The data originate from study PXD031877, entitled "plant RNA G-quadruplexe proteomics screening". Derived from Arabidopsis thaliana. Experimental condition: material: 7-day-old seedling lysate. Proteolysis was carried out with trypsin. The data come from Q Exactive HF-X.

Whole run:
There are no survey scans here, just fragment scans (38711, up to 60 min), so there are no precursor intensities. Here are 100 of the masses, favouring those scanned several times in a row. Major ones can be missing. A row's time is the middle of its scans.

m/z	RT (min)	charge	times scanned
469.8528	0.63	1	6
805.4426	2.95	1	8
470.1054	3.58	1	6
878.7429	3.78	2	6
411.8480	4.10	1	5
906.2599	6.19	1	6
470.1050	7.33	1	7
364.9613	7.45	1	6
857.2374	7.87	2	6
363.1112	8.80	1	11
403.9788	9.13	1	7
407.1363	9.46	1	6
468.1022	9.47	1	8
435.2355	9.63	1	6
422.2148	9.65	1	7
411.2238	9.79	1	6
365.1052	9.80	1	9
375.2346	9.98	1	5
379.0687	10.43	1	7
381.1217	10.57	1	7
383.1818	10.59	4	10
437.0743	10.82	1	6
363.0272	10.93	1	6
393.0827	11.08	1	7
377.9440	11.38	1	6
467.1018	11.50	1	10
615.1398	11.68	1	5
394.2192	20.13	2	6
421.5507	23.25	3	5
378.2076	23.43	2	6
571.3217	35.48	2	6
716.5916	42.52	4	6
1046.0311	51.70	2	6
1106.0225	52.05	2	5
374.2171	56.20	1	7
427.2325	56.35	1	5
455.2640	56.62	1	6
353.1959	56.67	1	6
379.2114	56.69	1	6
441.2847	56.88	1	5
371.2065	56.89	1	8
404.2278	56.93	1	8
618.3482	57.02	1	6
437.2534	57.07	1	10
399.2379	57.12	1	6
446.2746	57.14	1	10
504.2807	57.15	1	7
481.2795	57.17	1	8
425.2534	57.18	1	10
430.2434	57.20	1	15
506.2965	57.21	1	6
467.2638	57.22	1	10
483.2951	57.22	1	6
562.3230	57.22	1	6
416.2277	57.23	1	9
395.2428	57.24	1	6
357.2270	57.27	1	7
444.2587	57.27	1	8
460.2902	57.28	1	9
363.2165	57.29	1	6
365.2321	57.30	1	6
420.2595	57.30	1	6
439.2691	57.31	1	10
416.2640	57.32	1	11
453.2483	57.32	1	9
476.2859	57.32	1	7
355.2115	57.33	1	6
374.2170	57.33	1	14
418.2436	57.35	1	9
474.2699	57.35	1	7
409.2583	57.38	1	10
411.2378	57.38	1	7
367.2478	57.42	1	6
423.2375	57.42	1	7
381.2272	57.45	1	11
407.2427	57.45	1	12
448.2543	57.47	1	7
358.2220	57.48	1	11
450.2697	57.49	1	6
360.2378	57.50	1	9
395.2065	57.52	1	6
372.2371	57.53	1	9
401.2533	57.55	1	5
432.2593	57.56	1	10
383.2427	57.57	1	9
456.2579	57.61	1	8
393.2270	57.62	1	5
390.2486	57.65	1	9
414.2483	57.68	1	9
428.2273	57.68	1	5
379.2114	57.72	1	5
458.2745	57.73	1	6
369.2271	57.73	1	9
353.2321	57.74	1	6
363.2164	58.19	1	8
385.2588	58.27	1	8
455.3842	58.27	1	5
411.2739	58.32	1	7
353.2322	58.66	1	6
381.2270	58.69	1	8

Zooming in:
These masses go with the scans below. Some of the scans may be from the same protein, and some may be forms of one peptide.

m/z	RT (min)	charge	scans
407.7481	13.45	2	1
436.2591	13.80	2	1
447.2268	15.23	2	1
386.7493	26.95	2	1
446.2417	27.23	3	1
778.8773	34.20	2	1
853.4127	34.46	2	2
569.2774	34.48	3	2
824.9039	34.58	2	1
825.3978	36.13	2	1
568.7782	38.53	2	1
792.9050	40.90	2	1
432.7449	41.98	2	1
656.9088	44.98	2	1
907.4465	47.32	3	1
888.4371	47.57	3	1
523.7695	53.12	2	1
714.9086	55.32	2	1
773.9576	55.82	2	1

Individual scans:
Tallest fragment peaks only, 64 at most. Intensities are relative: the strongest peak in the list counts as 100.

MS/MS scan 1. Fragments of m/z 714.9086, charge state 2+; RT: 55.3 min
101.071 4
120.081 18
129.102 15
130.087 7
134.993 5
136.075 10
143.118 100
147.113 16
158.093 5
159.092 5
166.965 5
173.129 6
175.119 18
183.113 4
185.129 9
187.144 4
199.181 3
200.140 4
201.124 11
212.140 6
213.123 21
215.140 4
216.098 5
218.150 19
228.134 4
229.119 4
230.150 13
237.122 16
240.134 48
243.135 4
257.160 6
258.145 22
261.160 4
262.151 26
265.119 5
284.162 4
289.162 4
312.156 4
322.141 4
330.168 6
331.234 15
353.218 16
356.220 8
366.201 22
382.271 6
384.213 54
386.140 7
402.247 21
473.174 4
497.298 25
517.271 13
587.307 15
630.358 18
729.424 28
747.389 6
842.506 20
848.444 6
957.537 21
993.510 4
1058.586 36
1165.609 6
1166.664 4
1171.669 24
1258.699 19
Peak annotations:
175.119: y1
289.162: y2
402.247: y3
517.271: y4
630.358: y5
729.424: y6
842.506: y7
957.537: y8
1058.586: y9
1171.669: y10
1258.699: y11
258.145: b2
587.307: b5
158.093: y1-NH3
240.134: b2-H2O
353.218: b3-H2O
143.118: a1
230.150: a2
173.129: SL-CO internal
183.113: SL-H2O internal
187.144: LT-CO internal
200.140: IN-CO internal
201.124: SL internal
215.140: LT internal
228.134: IN internal
229.119: DI internal
312.156: LTD-H2O internal
330.168: LTD internal
ID: (cam)-LSLTDIVIDINR - 85%

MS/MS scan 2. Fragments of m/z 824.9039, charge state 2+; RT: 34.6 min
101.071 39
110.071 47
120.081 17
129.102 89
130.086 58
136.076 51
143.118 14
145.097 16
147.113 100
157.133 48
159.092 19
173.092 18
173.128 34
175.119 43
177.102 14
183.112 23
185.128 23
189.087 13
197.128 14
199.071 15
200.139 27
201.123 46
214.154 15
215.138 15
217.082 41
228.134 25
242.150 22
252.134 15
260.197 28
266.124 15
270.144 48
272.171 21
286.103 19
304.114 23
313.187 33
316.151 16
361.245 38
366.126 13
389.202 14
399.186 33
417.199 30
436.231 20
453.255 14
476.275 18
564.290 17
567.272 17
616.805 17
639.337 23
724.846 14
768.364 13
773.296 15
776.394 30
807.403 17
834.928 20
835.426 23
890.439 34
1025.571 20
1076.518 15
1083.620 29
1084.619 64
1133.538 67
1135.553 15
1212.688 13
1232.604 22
Peak annotations:
147.113: y1
260.197: y2
361.245: y3
476.275: y4
639.337: y5
776.394: y6
890.439: y7
1076.518: y8
1133.538: y9
567.272: y9^2
1232.604: y10
616.805: y10^2
724.846: y12^2
768.364: y13^2
201.123: b2
417.199: b4
129.102: y1-H2O
130.086: y1-NH3
183.112: b2-H2O
270.144: b3-H2O
399.186: b4-H2O
173.128: a2
389.202: a4
189.087: SE-CO internal
197.128: TI-H2O internal
199.071: SE-H2O internal
215.138: TI internal
217.082: SE internal
286.103: SSE-H2O internal
304.114: SSE internal
316.151: SEV internal
110.071: imm(H)
136.076: imm(Y)
159.092: imm(W)
ID: LSSEVGWNHYDTIK - 99%

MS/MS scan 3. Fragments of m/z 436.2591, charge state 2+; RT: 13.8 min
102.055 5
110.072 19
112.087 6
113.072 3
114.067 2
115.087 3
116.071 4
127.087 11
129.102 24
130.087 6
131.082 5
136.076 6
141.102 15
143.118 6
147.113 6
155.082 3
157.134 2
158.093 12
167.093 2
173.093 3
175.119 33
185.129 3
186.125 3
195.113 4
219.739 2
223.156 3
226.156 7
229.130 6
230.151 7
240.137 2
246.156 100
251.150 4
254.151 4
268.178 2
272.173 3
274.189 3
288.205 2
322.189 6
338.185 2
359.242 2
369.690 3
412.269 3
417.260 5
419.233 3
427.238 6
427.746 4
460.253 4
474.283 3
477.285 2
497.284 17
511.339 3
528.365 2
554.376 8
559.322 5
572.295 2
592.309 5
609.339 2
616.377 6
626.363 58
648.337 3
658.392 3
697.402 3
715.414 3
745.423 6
Peak annotations:
175.119: y1
246.156: y2
460.253: y4
559.322: y5
658.392: y6
412.269: b3
511.339: b4
626.363: b5
697.402: b6
158.093: y1-NH3
229.130: y2-NH3
609.339: b5-NH3
427.746: precursor-NH3^2
112.087: imm(R-NH3)
ID: (cam)-RVVVDAR - 65%

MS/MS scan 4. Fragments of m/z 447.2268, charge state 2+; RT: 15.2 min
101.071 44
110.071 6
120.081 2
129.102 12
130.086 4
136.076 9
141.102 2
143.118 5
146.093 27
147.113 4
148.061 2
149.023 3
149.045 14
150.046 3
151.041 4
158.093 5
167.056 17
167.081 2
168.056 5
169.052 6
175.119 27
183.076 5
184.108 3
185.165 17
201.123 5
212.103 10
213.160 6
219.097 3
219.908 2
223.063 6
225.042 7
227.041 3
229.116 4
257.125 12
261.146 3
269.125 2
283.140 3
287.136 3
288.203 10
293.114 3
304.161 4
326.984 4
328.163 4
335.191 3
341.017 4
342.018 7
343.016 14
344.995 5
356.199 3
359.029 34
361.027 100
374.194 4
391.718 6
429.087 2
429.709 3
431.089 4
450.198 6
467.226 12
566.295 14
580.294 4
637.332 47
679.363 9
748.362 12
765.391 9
Peak annotations:
175.119: y1
304.161: y2
467.226: y3
566.295: y4
637.332: y5
765.391: y6
257.125: b2
328.163: b3
158.093: y1-NH3
287.136: y2-NH3
450.198: y3-NH3
748.362: y6-NH3
374.194: y6-H2O^2
101.071: a1
136.076: imm(Y)
ID: (cam)-AQAVYER - 90%

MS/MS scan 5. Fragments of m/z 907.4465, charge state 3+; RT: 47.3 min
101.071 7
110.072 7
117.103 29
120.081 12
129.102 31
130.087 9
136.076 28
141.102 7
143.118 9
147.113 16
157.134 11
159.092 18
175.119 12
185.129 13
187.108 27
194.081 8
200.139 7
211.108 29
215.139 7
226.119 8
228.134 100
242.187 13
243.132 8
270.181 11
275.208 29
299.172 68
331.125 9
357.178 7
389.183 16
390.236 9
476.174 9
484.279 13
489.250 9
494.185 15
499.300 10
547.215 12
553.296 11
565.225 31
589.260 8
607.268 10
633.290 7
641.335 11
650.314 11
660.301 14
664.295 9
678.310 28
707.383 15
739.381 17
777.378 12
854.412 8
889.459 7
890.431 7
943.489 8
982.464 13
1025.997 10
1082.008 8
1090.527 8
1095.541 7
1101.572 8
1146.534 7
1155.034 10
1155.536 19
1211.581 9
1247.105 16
Peak annotations:
147.113: y1
275.208: y2
390.236: y3
553.296: y4
739.381: y5
854.412: y6
982.464: y7
1095.541: y8
1025.997: y16^2
1090.527: y17^2
1155.034: y18^2
1211.581: y19^2
1247.105: y20^2
228.134: b2
299.172: b3
129.102: y1-H2O
130.087: y1-NH3
187.108: y3-NH3^2
1082.008: y17-NH3^2
1146.534: y18-NH3^2
211.108: b2-NH3
200.139: a2
157.134: AL-CO internal
185.129: AL internal
215.139: LE-CO internal
243.132: LE internal
357.178: LEN internal
101.071: imm(Q)
136.076: imm(Y)
159.092: imm(W)
1155.536: y18^2 isotope
ID: VQALEEANNDLENK(cam)IQDWYDKK - 30% or VQALEEANNDLE(cam)NKIQDWYDKK - 25% or VQALEEANND(cam)LENKIQDWYDKK - 15%

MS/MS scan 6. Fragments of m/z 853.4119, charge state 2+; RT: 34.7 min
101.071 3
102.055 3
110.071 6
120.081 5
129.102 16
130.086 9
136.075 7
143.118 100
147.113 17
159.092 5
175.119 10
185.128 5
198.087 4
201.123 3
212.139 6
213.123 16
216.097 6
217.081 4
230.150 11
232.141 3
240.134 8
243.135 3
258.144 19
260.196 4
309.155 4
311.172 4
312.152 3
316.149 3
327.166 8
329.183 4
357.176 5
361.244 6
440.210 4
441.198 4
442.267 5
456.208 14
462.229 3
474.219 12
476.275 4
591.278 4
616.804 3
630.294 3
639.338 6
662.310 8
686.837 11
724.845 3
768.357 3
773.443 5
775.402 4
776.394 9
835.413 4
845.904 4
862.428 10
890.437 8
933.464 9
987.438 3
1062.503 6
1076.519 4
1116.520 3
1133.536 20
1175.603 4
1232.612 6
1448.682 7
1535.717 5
Against scan 2, the neutral mass is about 57.02 Da heavier. Shared peaks include scan 2's y6, y7, y8, y9, y10, y10^2, y12^2 and y13^2. Shifted by that mass: that scan's b2 to 258.144, b4 to 474.219.
Peak annotations:
147.113: y1
260.196: y2
361.244: y3
476.275: y4
639.338: y5
776.394: y6
890.437: y7
1076.519: y8
1133.536: y9
1232.612: y10
616.804: y10^2
1448.682: y12
724.845: y12^2
1535.717: y13
768.357: y13^2
258.144: b2
474.219: b4
129.102: y1-H2O
130.086: y1-NH3
1116.520: y9-NH3
240.134: b2-H2O
327.166: b3-H2O
456.208: b4-H2O
143.118: a1
230.150: a2
217.081: SE internal
316.149: SEV internal
102.055: imm(E)
110.071: imm(H)
136.075: imm(Y)
159.092: imm(W)
ID: (cam)-LSSEVGWNHYDTIK - 85%

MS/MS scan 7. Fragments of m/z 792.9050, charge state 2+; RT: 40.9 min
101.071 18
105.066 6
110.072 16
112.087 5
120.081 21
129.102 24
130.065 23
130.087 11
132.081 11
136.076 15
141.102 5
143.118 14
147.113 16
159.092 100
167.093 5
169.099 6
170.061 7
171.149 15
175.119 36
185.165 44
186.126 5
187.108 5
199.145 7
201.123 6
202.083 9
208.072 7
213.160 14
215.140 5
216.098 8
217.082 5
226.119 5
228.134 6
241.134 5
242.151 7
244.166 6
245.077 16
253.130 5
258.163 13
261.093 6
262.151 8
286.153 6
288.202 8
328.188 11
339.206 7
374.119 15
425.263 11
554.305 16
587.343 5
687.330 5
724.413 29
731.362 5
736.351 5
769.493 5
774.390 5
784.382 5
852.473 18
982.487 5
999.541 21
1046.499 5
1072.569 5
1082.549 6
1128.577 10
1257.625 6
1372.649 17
Peak annotations:
175.119: y1
288.202: y2
425.263: y3
554.305: y4
724.413: y6
852.473: y7
999.541: y8
1128.577: y9
1257.625: y10
1372.649: y11
213.160: b2
328.188: b3
185.165: a2
374.119: DEE internal
101.071: imm(Q)
110.072: imm(H)
112.087: imm(R-NH3)
120.081: imm(F)
ID: LVDEEFQGIEHLR - 99%

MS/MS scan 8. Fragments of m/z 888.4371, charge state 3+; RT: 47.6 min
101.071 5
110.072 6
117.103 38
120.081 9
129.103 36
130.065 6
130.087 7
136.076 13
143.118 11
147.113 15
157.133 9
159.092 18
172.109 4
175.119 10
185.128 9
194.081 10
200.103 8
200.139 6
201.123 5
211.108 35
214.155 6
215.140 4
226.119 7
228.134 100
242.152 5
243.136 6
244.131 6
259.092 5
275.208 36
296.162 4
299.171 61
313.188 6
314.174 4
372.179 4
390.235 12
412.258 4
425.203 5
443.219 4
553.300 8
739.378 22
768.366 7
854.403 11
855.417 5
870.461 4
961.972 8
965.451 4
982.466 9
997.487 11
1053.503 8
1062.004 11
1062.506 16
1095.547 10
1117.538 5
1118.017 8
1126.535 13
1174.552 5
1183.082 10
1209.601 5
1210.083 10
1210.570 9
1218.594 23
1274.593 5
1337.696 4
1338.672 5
Peak annotations:
147.113: y1
275.208: y2
390.235: y3
553.300: y4
739.378: y5
854.403: y6
982.466: y7
1095.547: y8
1337.696: y10
961.972: y15^2
997.487: y16^2
1062.004: y17^2
1126.535: y18^2
1183.082: y19^2
1218.594: y20^2
228.134: b2
299.171: b3
412.258: b4
855.417: b8
129.103: y1-H2O
130.087: y1-NH3
965.451: y7-NH3
1053.503: y17-NH3^2
1117.538: y18-H2O^2
1118.017: y18-NH3^2
1174.552: y19-NH3^2
1209.601: y20-H2O^2
1210.083: y20-NH3^2
211.108: b2-NH3
200.139: a2
157.133: AL-CO internal
172.109: QA-CO internal
185.128: AL internal
200.103: QA internal
214.155: IQ-CO internal
215.140: LE-CO internal
242.152: IQ internal
243.136: LE internal
244.131: DK internal
259.092: EE internal
296.162: ALE-H2O internal
313.188: QAL internal
314.174: ALE internal
372.179: LEE internal
101.071: imm(Q)
136.076: imm(Y)
159.092: imm(W)
1062.506: y17^2 isotope
ID: VQALEEANNDLENKIQDWYDKK - 99%

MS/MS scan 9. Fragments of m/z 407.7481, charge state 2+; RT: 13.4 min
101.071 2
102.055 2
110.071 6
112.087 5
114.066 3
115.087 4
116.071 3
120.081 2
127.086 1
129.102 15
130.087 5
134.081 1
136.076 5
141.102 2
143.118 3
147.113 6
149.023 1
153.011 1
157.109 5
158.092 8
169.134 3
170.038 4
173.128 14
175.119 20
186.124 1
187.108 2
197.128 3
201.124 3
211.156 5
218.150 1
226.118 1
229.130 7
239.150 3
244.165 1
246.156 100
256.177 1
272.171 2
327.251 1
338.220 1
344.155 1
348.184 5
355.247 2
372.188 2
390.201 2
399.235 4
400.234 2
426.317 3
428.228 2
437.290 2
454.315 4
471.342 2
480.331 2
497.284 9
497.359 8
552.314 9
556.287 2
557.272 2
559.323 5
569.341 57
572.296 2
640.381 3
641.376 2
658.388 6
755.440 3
Peak annotations:
175.119: y1
246.156: y2
559.323: y5
658.388: y6
256.177: b2
355.247: b3
454.315: b4
569.341: b5
640.381: b6
157.109: y1-H2O
158.092: y1-NH3
229.130: y2-NH3
344.155: y3-NH3
239.150: b2-NH3
338.220: b3-NH3
437.290: b4-NH3
552.314: b5-NH3
327.251: a3
426.317: a4
399.235: precursor-NH3^2
112.087: imm(R-NH3)
ID: RVVVDAR - 99%

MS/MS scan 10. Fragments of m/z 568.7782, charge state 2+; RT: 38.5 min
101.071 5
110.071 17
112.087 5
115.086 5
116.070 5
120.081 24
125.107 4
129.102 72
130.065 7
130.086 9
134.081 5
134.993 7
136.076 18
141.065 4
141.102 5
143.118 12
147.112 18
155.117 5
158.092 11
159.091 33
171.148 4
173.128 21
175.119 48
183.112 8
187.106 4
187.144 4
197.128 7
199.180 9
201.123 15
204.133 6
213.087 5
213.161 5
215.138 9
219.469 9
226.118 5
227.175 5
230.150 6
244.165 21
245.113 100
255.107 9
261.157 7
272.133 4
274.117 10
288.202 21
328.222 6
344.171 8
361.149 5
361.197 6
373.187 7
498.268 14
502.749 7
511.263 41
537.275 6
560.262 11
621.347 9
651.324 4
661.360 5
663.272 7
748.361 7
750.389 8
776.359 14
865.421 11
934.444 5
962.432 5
Peak annotations:
175.119: y1
361.197: y2
621.347: y4
750.389: y5
865.421: y6
511.263: y7^2
272.133: b2
663.272: b5
776.359: b6
962.432: b7
158.092: y1-NH3
344.171: y2-NH3
502.749: y7-NH3^2
255.107: b2-NH3
748.361: a6
934.444: a7
560.262: precursor-NH3^2
112.087: imm(R-NH3)
120.081: imm(F)
159.091: imm(W)
ID: DRDEFLWR - 99%

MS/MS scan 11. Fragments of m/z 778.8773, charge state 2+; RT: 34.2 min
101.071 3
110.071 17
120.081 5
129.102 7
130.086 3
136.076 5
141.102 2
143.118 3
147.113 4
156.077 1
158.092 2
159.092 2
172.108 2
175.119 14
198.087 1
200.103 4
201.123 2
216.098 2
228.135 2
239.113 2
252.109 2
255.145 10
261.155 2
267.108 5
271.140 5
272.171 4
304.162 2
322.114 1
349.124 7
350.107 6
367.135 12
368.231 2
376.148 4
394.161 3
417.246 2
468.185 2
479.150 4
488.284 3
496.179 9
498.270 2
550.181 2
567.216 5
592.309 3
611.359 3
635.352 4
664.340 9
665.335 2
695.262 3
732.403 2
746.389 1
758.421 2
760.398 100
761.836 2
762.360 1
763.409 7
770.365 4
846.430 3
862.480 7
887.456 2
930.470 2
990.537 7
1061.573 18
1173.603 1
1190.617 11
Peak annotations:
175.119: y1
304.162: y2
417.246: y3
488.284: y4
635.352: y5
763.409: y6
862.480: y7
990.537: y8
1061.573: y9
1190.617: y10
664.340: y11^2
367.135: b3
496.179: b4
567.216: b5
158.092: y1-NH3
746.389: y6-NH3
349.124: b3-H2O
350.107: b3-NH3
479.150: b4-NH3
468.185: a4
770.365: precursor-NH3^2
172.108: AQ-CO internal
200.103: AQ internal
228.135: QV internal
239.113: HE-CO internal
252.109: NH internal
267.108: HE internal
101.071: imm(Q)
110.071: imm(H)
120.081: imm(F)
ID: DNHEAQVQFALER - 99%

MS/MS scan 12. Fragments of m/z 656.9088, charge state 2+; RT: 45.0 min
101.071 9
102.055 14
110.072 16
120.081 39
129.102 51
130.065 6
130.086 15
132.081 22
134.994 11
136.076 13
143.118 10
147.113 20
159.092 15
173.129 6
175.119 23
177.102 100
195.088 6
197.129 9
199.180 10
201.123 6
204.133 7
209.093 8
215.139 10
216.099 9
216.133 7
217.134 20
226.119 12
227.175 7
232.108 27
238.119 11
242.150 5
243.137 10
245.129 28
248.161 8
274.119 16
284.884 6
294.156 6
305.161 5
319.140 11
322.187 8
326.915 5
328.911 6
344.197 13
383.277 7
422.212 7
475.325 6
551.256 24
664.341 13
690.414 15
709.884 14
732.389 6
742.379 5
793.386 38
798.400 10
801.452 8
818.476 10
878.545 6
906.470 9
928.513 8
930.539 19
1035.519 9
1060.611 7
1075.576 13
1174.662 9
Peak annotations:
175.119: y1
322.187: y2
930.539: y8
227.175: b2
383.277: b3
878.545: b8
305.161: y2-NH3
199.180: a2
102.055: imm(E)
120.081: imm(F)
ID: ILRPEGIVIFR - 90%
Further peaks fit a co-eluting peptide: HGVQELEIELQSQLSKK, charge 3, m/z 656.03; its peaks: y1 147.113, b2 195.088, b3 294.156, b4 422.212, y4 475.325, b5 551.256, b6 664.341, y6 690.414, b7 793.386, y7 818.476, b8 906.470

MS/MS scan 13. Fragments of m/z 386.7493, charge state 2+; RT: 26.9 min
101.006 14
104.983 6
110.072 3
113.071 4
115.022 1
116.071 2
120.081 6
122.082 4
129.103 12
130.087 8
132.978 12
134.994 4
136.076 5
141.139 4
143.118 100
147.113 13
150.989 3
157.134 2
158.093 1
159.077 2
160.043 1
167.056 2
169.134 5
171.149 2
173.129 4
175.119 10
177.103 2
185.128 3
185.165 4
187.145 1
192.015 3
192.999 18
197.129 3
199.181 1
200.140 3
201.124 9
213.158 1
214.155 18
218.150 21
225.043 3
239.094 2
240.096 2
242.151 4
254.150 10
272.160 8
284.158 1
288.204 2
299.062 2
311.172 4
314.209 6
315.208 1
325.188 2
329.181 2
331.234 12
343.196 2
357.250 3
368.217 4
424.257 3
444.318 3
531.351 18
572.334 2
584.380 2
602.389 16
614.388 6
Peak annotations:
147.113: y1
218.150: y2
331.234: y3
444.318: y4
531.351: y5
602.389: y6
242.151: b2
329.181: b3
129.103: y1-H2O
130.087: y1-NH3
200.140: y2-H2O
201.124: y2-NH3
314.209: y3-NH3
584.380: y6-H2O
311.172: b3-H2O
424.257: b4-H2O
143.118: a1
214.155: a2
157.134: IA-CO internal
159.077: AS internal
185.128: IA internal
254.150: ASI-H2O internal
272.160: ASI internal
ID: (cam)-LASIIAK - 90%

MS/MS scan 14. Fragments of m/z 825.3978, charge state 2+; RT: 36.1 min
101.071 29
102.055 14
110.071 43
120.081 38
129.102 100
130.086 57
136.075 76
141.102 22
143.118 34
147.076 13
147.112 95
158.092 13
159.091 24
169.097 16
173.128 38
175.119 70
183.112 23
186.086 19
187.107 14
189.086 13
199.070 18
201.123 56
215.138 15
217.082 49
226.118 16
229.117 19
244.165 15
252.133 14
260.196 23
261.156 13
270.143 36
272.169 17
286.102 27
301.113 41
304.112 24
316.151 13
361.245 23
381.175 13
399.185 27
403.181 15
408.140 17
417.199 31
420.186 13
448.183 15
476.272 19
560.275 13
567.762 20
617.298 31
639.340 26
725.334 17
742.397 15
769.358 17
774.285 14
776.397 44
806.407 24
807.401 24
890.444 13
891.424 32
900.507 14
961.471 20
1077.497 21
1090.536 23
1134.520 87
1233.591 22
Relative to scan 2, the neutral mass is about 0.99 Da heavier. Recurring here: scan 2's b2, b4, y1, y2, y3, y4, y5 and y6. Moved by the same mass, divided by the ion's charge: scan 2's y7 to 891.424, y8 to 1077.497, y9 to 1134.520, y9^2 to 567.762, y10 to 1233.591.
Peak annotations:
147.112: y1
260.196: y2
361.245: y3
476.272: y4
639.340: y5
776.397: y6
891.424: y7
1077.497: y8
1134.520: y9
567.762: y9^2
1233.591: y10
617.298: y10^2
725.334: y12^2
201.123: b2
417.199: b4
129.102: y1-H2O
130.086: y1-NH3
183.112: b2-H2O
270.143: b3-H2O
399.185: b4-H2O
173.128: a2
189.086: SE-CO internal
199.070: SE-H2O internal
215.138: TI internal
217.082: SE internal
229.117: EV internal
286.102: SSE-H2O internal
304.112: SSE internal
316.151: SEV internal
403.181: SSEV internal
102.055: imm(E)
110.071: imm(H)
136.075: imm(Y)
159.091: imm(W)
ID: LSSEVGWN(deam)HYDTIK - 98%

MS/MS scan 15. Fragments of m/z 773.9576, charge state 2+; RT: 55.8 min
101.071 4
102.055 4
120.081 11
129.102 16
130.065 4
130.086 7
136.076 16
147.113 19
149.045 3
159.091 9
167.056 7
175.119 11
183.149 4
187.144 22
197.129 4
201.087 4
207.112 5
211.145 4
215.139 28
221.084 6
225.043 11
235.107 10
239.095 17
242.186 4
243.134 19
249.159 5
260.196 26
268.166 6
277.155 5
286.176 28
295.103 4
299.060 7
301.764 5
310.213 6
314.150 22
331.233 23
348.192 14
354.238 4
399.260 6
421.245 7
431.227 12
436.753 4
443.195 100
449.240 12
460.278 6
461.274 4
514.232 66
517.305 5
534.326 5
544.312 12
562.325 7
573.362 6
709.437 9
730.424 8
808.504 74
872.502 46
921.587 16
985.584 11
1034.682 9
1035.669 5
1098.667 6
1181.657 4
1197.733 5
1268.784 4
Peak annotations:
175.119: y1
872.502: y7
436.753: y7^2
985.584: y8
1098.667: y9
215.139: b2
286.176: b3
449.240: b4
562.325: b5
808.504: y7-CH4SO
921.587: y8-CH4SO
1197.733: y10-CH4SO
197.129: b2-H2O
268.166: b3-H2O
431.227: b4-H2O
544.312: b5-H2O
187.144: a2
421.245: a4
534.326: a5
310.213: PIV internal
348.192: LAY internal
461.274: LAYL internal
101.071: imm(Q)
136.076: imm(Y)
ID: TLAYLLPIVQLM(ox)R - 99%

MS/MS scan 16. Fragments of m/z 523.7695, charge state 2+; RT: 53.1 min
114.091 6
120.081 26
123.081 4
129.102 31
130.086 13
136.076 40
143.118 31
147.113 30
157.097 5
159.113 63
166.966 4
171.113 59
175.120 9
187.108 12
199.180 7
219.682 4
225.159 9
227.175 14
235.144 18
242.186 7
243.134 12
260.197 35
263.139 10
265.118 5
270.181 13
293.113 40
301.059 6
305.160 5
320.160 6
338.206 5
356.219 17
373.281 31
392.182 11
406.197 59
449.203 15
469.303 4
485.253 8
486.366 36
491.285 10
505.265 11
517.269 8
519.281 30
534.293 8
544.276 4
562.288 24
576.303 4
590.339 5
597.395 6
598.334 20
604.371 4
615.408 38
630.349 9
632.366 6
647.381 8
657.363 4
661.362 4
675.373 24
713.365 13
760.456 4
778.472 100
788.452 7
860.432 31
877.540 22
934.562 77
Peak annotations:
175.120: y1
485.253: y3
598.334: y4
713.365: y5
860.432: y6
187.108: b2
449.203: b4
562.288: b5
305.160: y2-NH3
544.276: b5-H2O
159.113: a2
534.293: a5
392.182: DLY internal
120.081: imm(F)
136.076: imm(Y)
ID: SVFDLYFR - 98%
Further peaks fit a co-eluting peptide: LGVYELLLK, charge 2, m/z 524.33; its peaks: y1 147.113, b2 171.113, y2 260.197, b3 270.181, y3 373.281, y4 486.366, y5 615.408, b6 675.373, y6 778.472, b7 788.452, y7 877.540, y8 934.562

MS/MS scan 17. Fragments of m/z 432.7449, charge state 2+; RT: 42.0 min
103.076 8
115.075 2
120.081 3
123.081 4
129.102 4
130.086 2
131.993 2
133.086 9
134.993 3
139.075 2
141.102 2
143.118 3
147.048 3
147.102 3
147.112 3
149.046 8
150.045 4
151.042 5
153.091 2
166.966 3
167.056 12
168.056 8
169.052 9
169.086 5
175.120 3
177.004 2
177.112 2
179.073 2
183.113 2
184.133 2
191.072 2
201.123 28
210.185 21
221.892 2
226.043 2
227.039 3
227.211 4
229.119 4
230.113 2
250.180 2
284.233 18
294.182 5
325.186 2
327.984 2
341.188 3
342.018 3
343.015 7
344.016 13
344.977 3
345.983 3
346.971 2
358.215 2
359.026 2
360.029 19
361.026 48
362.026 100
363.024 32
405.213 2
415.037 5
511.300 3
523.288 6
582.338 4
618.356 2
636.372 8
Peak annotations:
147.112: y1
294.182: y2
523.288: y4
636.372: y5
229.119: b2
129.102: y1-H2O
130.086: y1-NH3
405.213: y3-NH3
618.356: y5-H2O
201.123: a2
120.081: imm(F)
ID: DLLTQFK - 90%

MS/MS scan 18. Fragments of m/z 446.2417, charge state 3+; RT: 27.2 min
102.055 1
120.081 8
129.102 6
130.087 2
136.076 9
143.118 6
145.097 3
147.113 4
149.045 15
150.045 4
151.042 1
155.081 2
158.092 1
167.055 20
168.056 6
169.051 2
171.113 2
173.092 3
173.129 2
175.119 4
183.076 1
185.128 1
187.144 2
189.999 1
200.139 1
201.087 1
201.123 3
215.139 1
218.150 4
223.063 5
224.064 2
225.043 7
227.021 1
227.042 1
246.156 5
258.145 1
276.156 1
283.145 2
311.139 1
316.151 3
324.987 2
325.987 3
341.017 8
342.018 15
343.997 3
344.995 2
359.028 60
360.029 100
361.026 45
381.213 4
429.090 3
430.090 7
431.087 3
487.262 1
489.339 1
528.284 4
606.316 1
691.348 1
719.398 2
Peak annotations: no ion series assigned
ID: no reliable match

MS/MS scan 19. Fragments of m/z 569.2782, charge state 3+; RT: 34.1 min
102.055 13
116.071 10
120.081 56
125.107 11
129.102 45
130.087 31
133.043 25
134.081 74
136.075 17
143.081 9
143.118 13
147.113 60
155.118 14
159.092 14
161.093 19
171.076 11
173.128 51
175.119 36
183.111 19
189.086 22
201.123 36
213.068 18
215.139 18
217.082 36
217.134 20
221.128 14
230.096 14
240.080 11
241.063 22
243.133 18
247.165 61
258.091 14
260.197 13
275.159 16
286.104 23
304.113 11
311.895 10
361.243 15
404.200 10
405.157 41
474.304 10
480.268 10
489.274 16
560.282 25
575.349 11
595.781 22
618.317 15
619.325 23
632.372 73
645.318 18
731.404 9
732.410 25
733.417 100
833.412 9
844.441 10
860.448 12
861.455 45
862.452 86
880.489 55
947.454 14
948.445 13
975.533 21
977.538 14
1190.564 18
The same neutral mass as scan 6, in a different charge state. A modification may sit on another residue here, which would move the fragments between the two sites. Recurring here: scan 6's y1, y2 and y3.
Peak annotations:
147.113: y1
260.197: y2
361.243: y3
833.412: y6
947.454: y7
1190.564: y9
595.781: y9^2
645.318: y10^2
201.123: b2
129.102: y1-H2O
130.087: y1-NH3
183.111: b2-H2O
173.128: a2
286.104: SSE-H2O internal
304.113: SSE internal
102.055: imm(E)
136.075: imm(Y)
159.092: imm(W)
ID: LSSEVGWNH(cam)YDTIK - 65% or LSSEVGWNHYD(cam)TIK - 10%

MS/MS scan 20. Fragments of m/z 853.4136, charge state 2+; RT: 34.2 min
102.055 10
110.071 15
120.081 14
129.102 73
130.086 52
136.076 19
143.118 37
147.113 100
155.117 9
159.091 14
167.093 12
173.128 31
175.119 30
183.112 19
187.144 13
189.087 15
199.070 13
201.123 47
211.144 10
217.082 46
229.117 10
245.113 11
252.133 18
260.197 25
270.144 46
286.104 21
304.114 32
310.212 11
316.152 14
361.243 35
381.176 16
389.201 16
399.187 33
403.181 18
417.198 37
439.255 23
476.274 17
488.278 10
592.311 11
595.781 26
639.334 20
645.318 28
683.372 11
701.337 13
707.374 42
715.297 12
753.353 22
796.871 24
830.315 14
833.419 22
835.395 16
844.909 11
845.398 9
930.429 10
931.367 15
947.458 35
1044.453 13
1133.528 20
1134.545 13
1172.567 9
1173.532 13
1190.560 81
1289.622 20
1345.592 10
Same precursor as scan 6. A modification may sit on another residue here, which would move the fragments between the two sites. The peaks in common include that scan's y1, y2, y3, y4 and y5.
Peak annotations:
147.113: y1
260.197: y2
361.243: y3
476.274: y4
639.334: y5
833.419: y6
947.458: y7
1133.528: y8
1190.560: y9
595.781: y9^2
1289.622: y10
645.318: y10^2
753.353: y12^2
796.871: y13^2
201.123: b2
417.198: b4
1345.592: b11
129.102: y1-H2O
130.086: y1-NH3
930.429: y7-NH3
1173.532: y9-NH3
183.112: b2-H2O
270.144: b3-H2O
399.187: b4-H2O
715.297: b12-NH3^2
173.128: a2
389.201: a4
844.909: precursor-NH3^2
189.087: SE-CO internal
199.070: SE-H2O internal
217.082: SE internal
229.117: EV internal
286.104: SSE-H2O internal
304.114: SSE internal
316.152: SEV internal
403.181: SSEV internal
102.055: imm(E)
110.071: imm(H)
136.076: imm(Y)
159.091: imm(W)
ID: LSSEVGWNH(cam)YDTIK - 90%

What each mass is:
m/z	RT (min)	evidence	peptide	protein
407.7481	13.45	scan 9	RVVVDAR	RPL13AA (or a close relative)
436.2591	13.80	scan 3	(cam)-RVVVDAR (uncertain)	RPL13AA (or a close relative), if the peptide is right
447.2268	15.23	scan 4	(cam)-AQAVYER	RPL13AA
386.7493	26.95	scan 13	(cam)-LASIIAK	RPL13AB
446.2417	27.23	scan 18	no label	-
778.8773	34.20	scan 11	DNHEAQVQFALER	At4g18030 (or a close relative)
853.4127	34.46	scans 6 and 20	LSSEVGWNH(cam)YDTIK	RPL13AA (or a close relative)
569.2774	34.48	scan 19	LSSEVGWNH(cam)YDTIK (uncertain)	RPL13AA (or a close relative), if the peptide is right
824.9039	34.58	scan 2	LSSEVGWNHYDTIK	RPL13AA (or a close relative)
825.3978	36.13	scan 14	LSSEVGWN(deam)HYDTIK	RPL13AA (or a close relative)
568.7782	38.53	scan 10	DRDEFLWR	PME1 (A0A178V019)
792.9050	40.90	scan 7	LVDEEFQGIEHLR	RH39
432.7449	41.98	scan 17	DLLTQFK	Molybdate-anion transporter (Q9SGV0)
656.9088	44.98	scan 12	ILRPEGIVIFR	At4g18030
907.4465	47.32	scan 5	VQALEEANNDLENK(cam)IQDWYDKK (only a guess)	-
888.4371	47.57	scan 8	VQALEEANNDLENKIQDWYDKK	-
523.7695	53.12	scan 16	SVFDLYFR	NAPRT1 (or a close relative)
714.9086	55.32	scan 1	(cam)-LSLTDIVIDINR	RPL14B (or a close relative)
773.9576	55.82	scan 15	TLAYLLPIVQLM(ox)R	RH39

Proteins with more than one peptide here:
- Scans 2, 4, 6, 9, 14 and 20: 3 peptides of Large ribosomal subunit protein uL13z (RPL13AA, Q9SFU1). These scans cover residues 11-17, 146-159 and 169-175 of its 206 residues. 2 of the peptides could also come from a close relative. Scans 3 and 19 may belong here too.
- Scans 7 and 15: 2 peptides of DEAD-box ATP-dependent RNA helicase 39 (RH39, Q56X76). These scans cover residues 163-175 and 319-331 of its 621 residues.
- Scans 11 and 12: 2 peptides of Probable methyltransferase PMT14 (At4g18030, Q94EJ6). These scans cover residues 238-250 and 550-560 of its 621 residues. 1 of the peptides could also come from a close relative.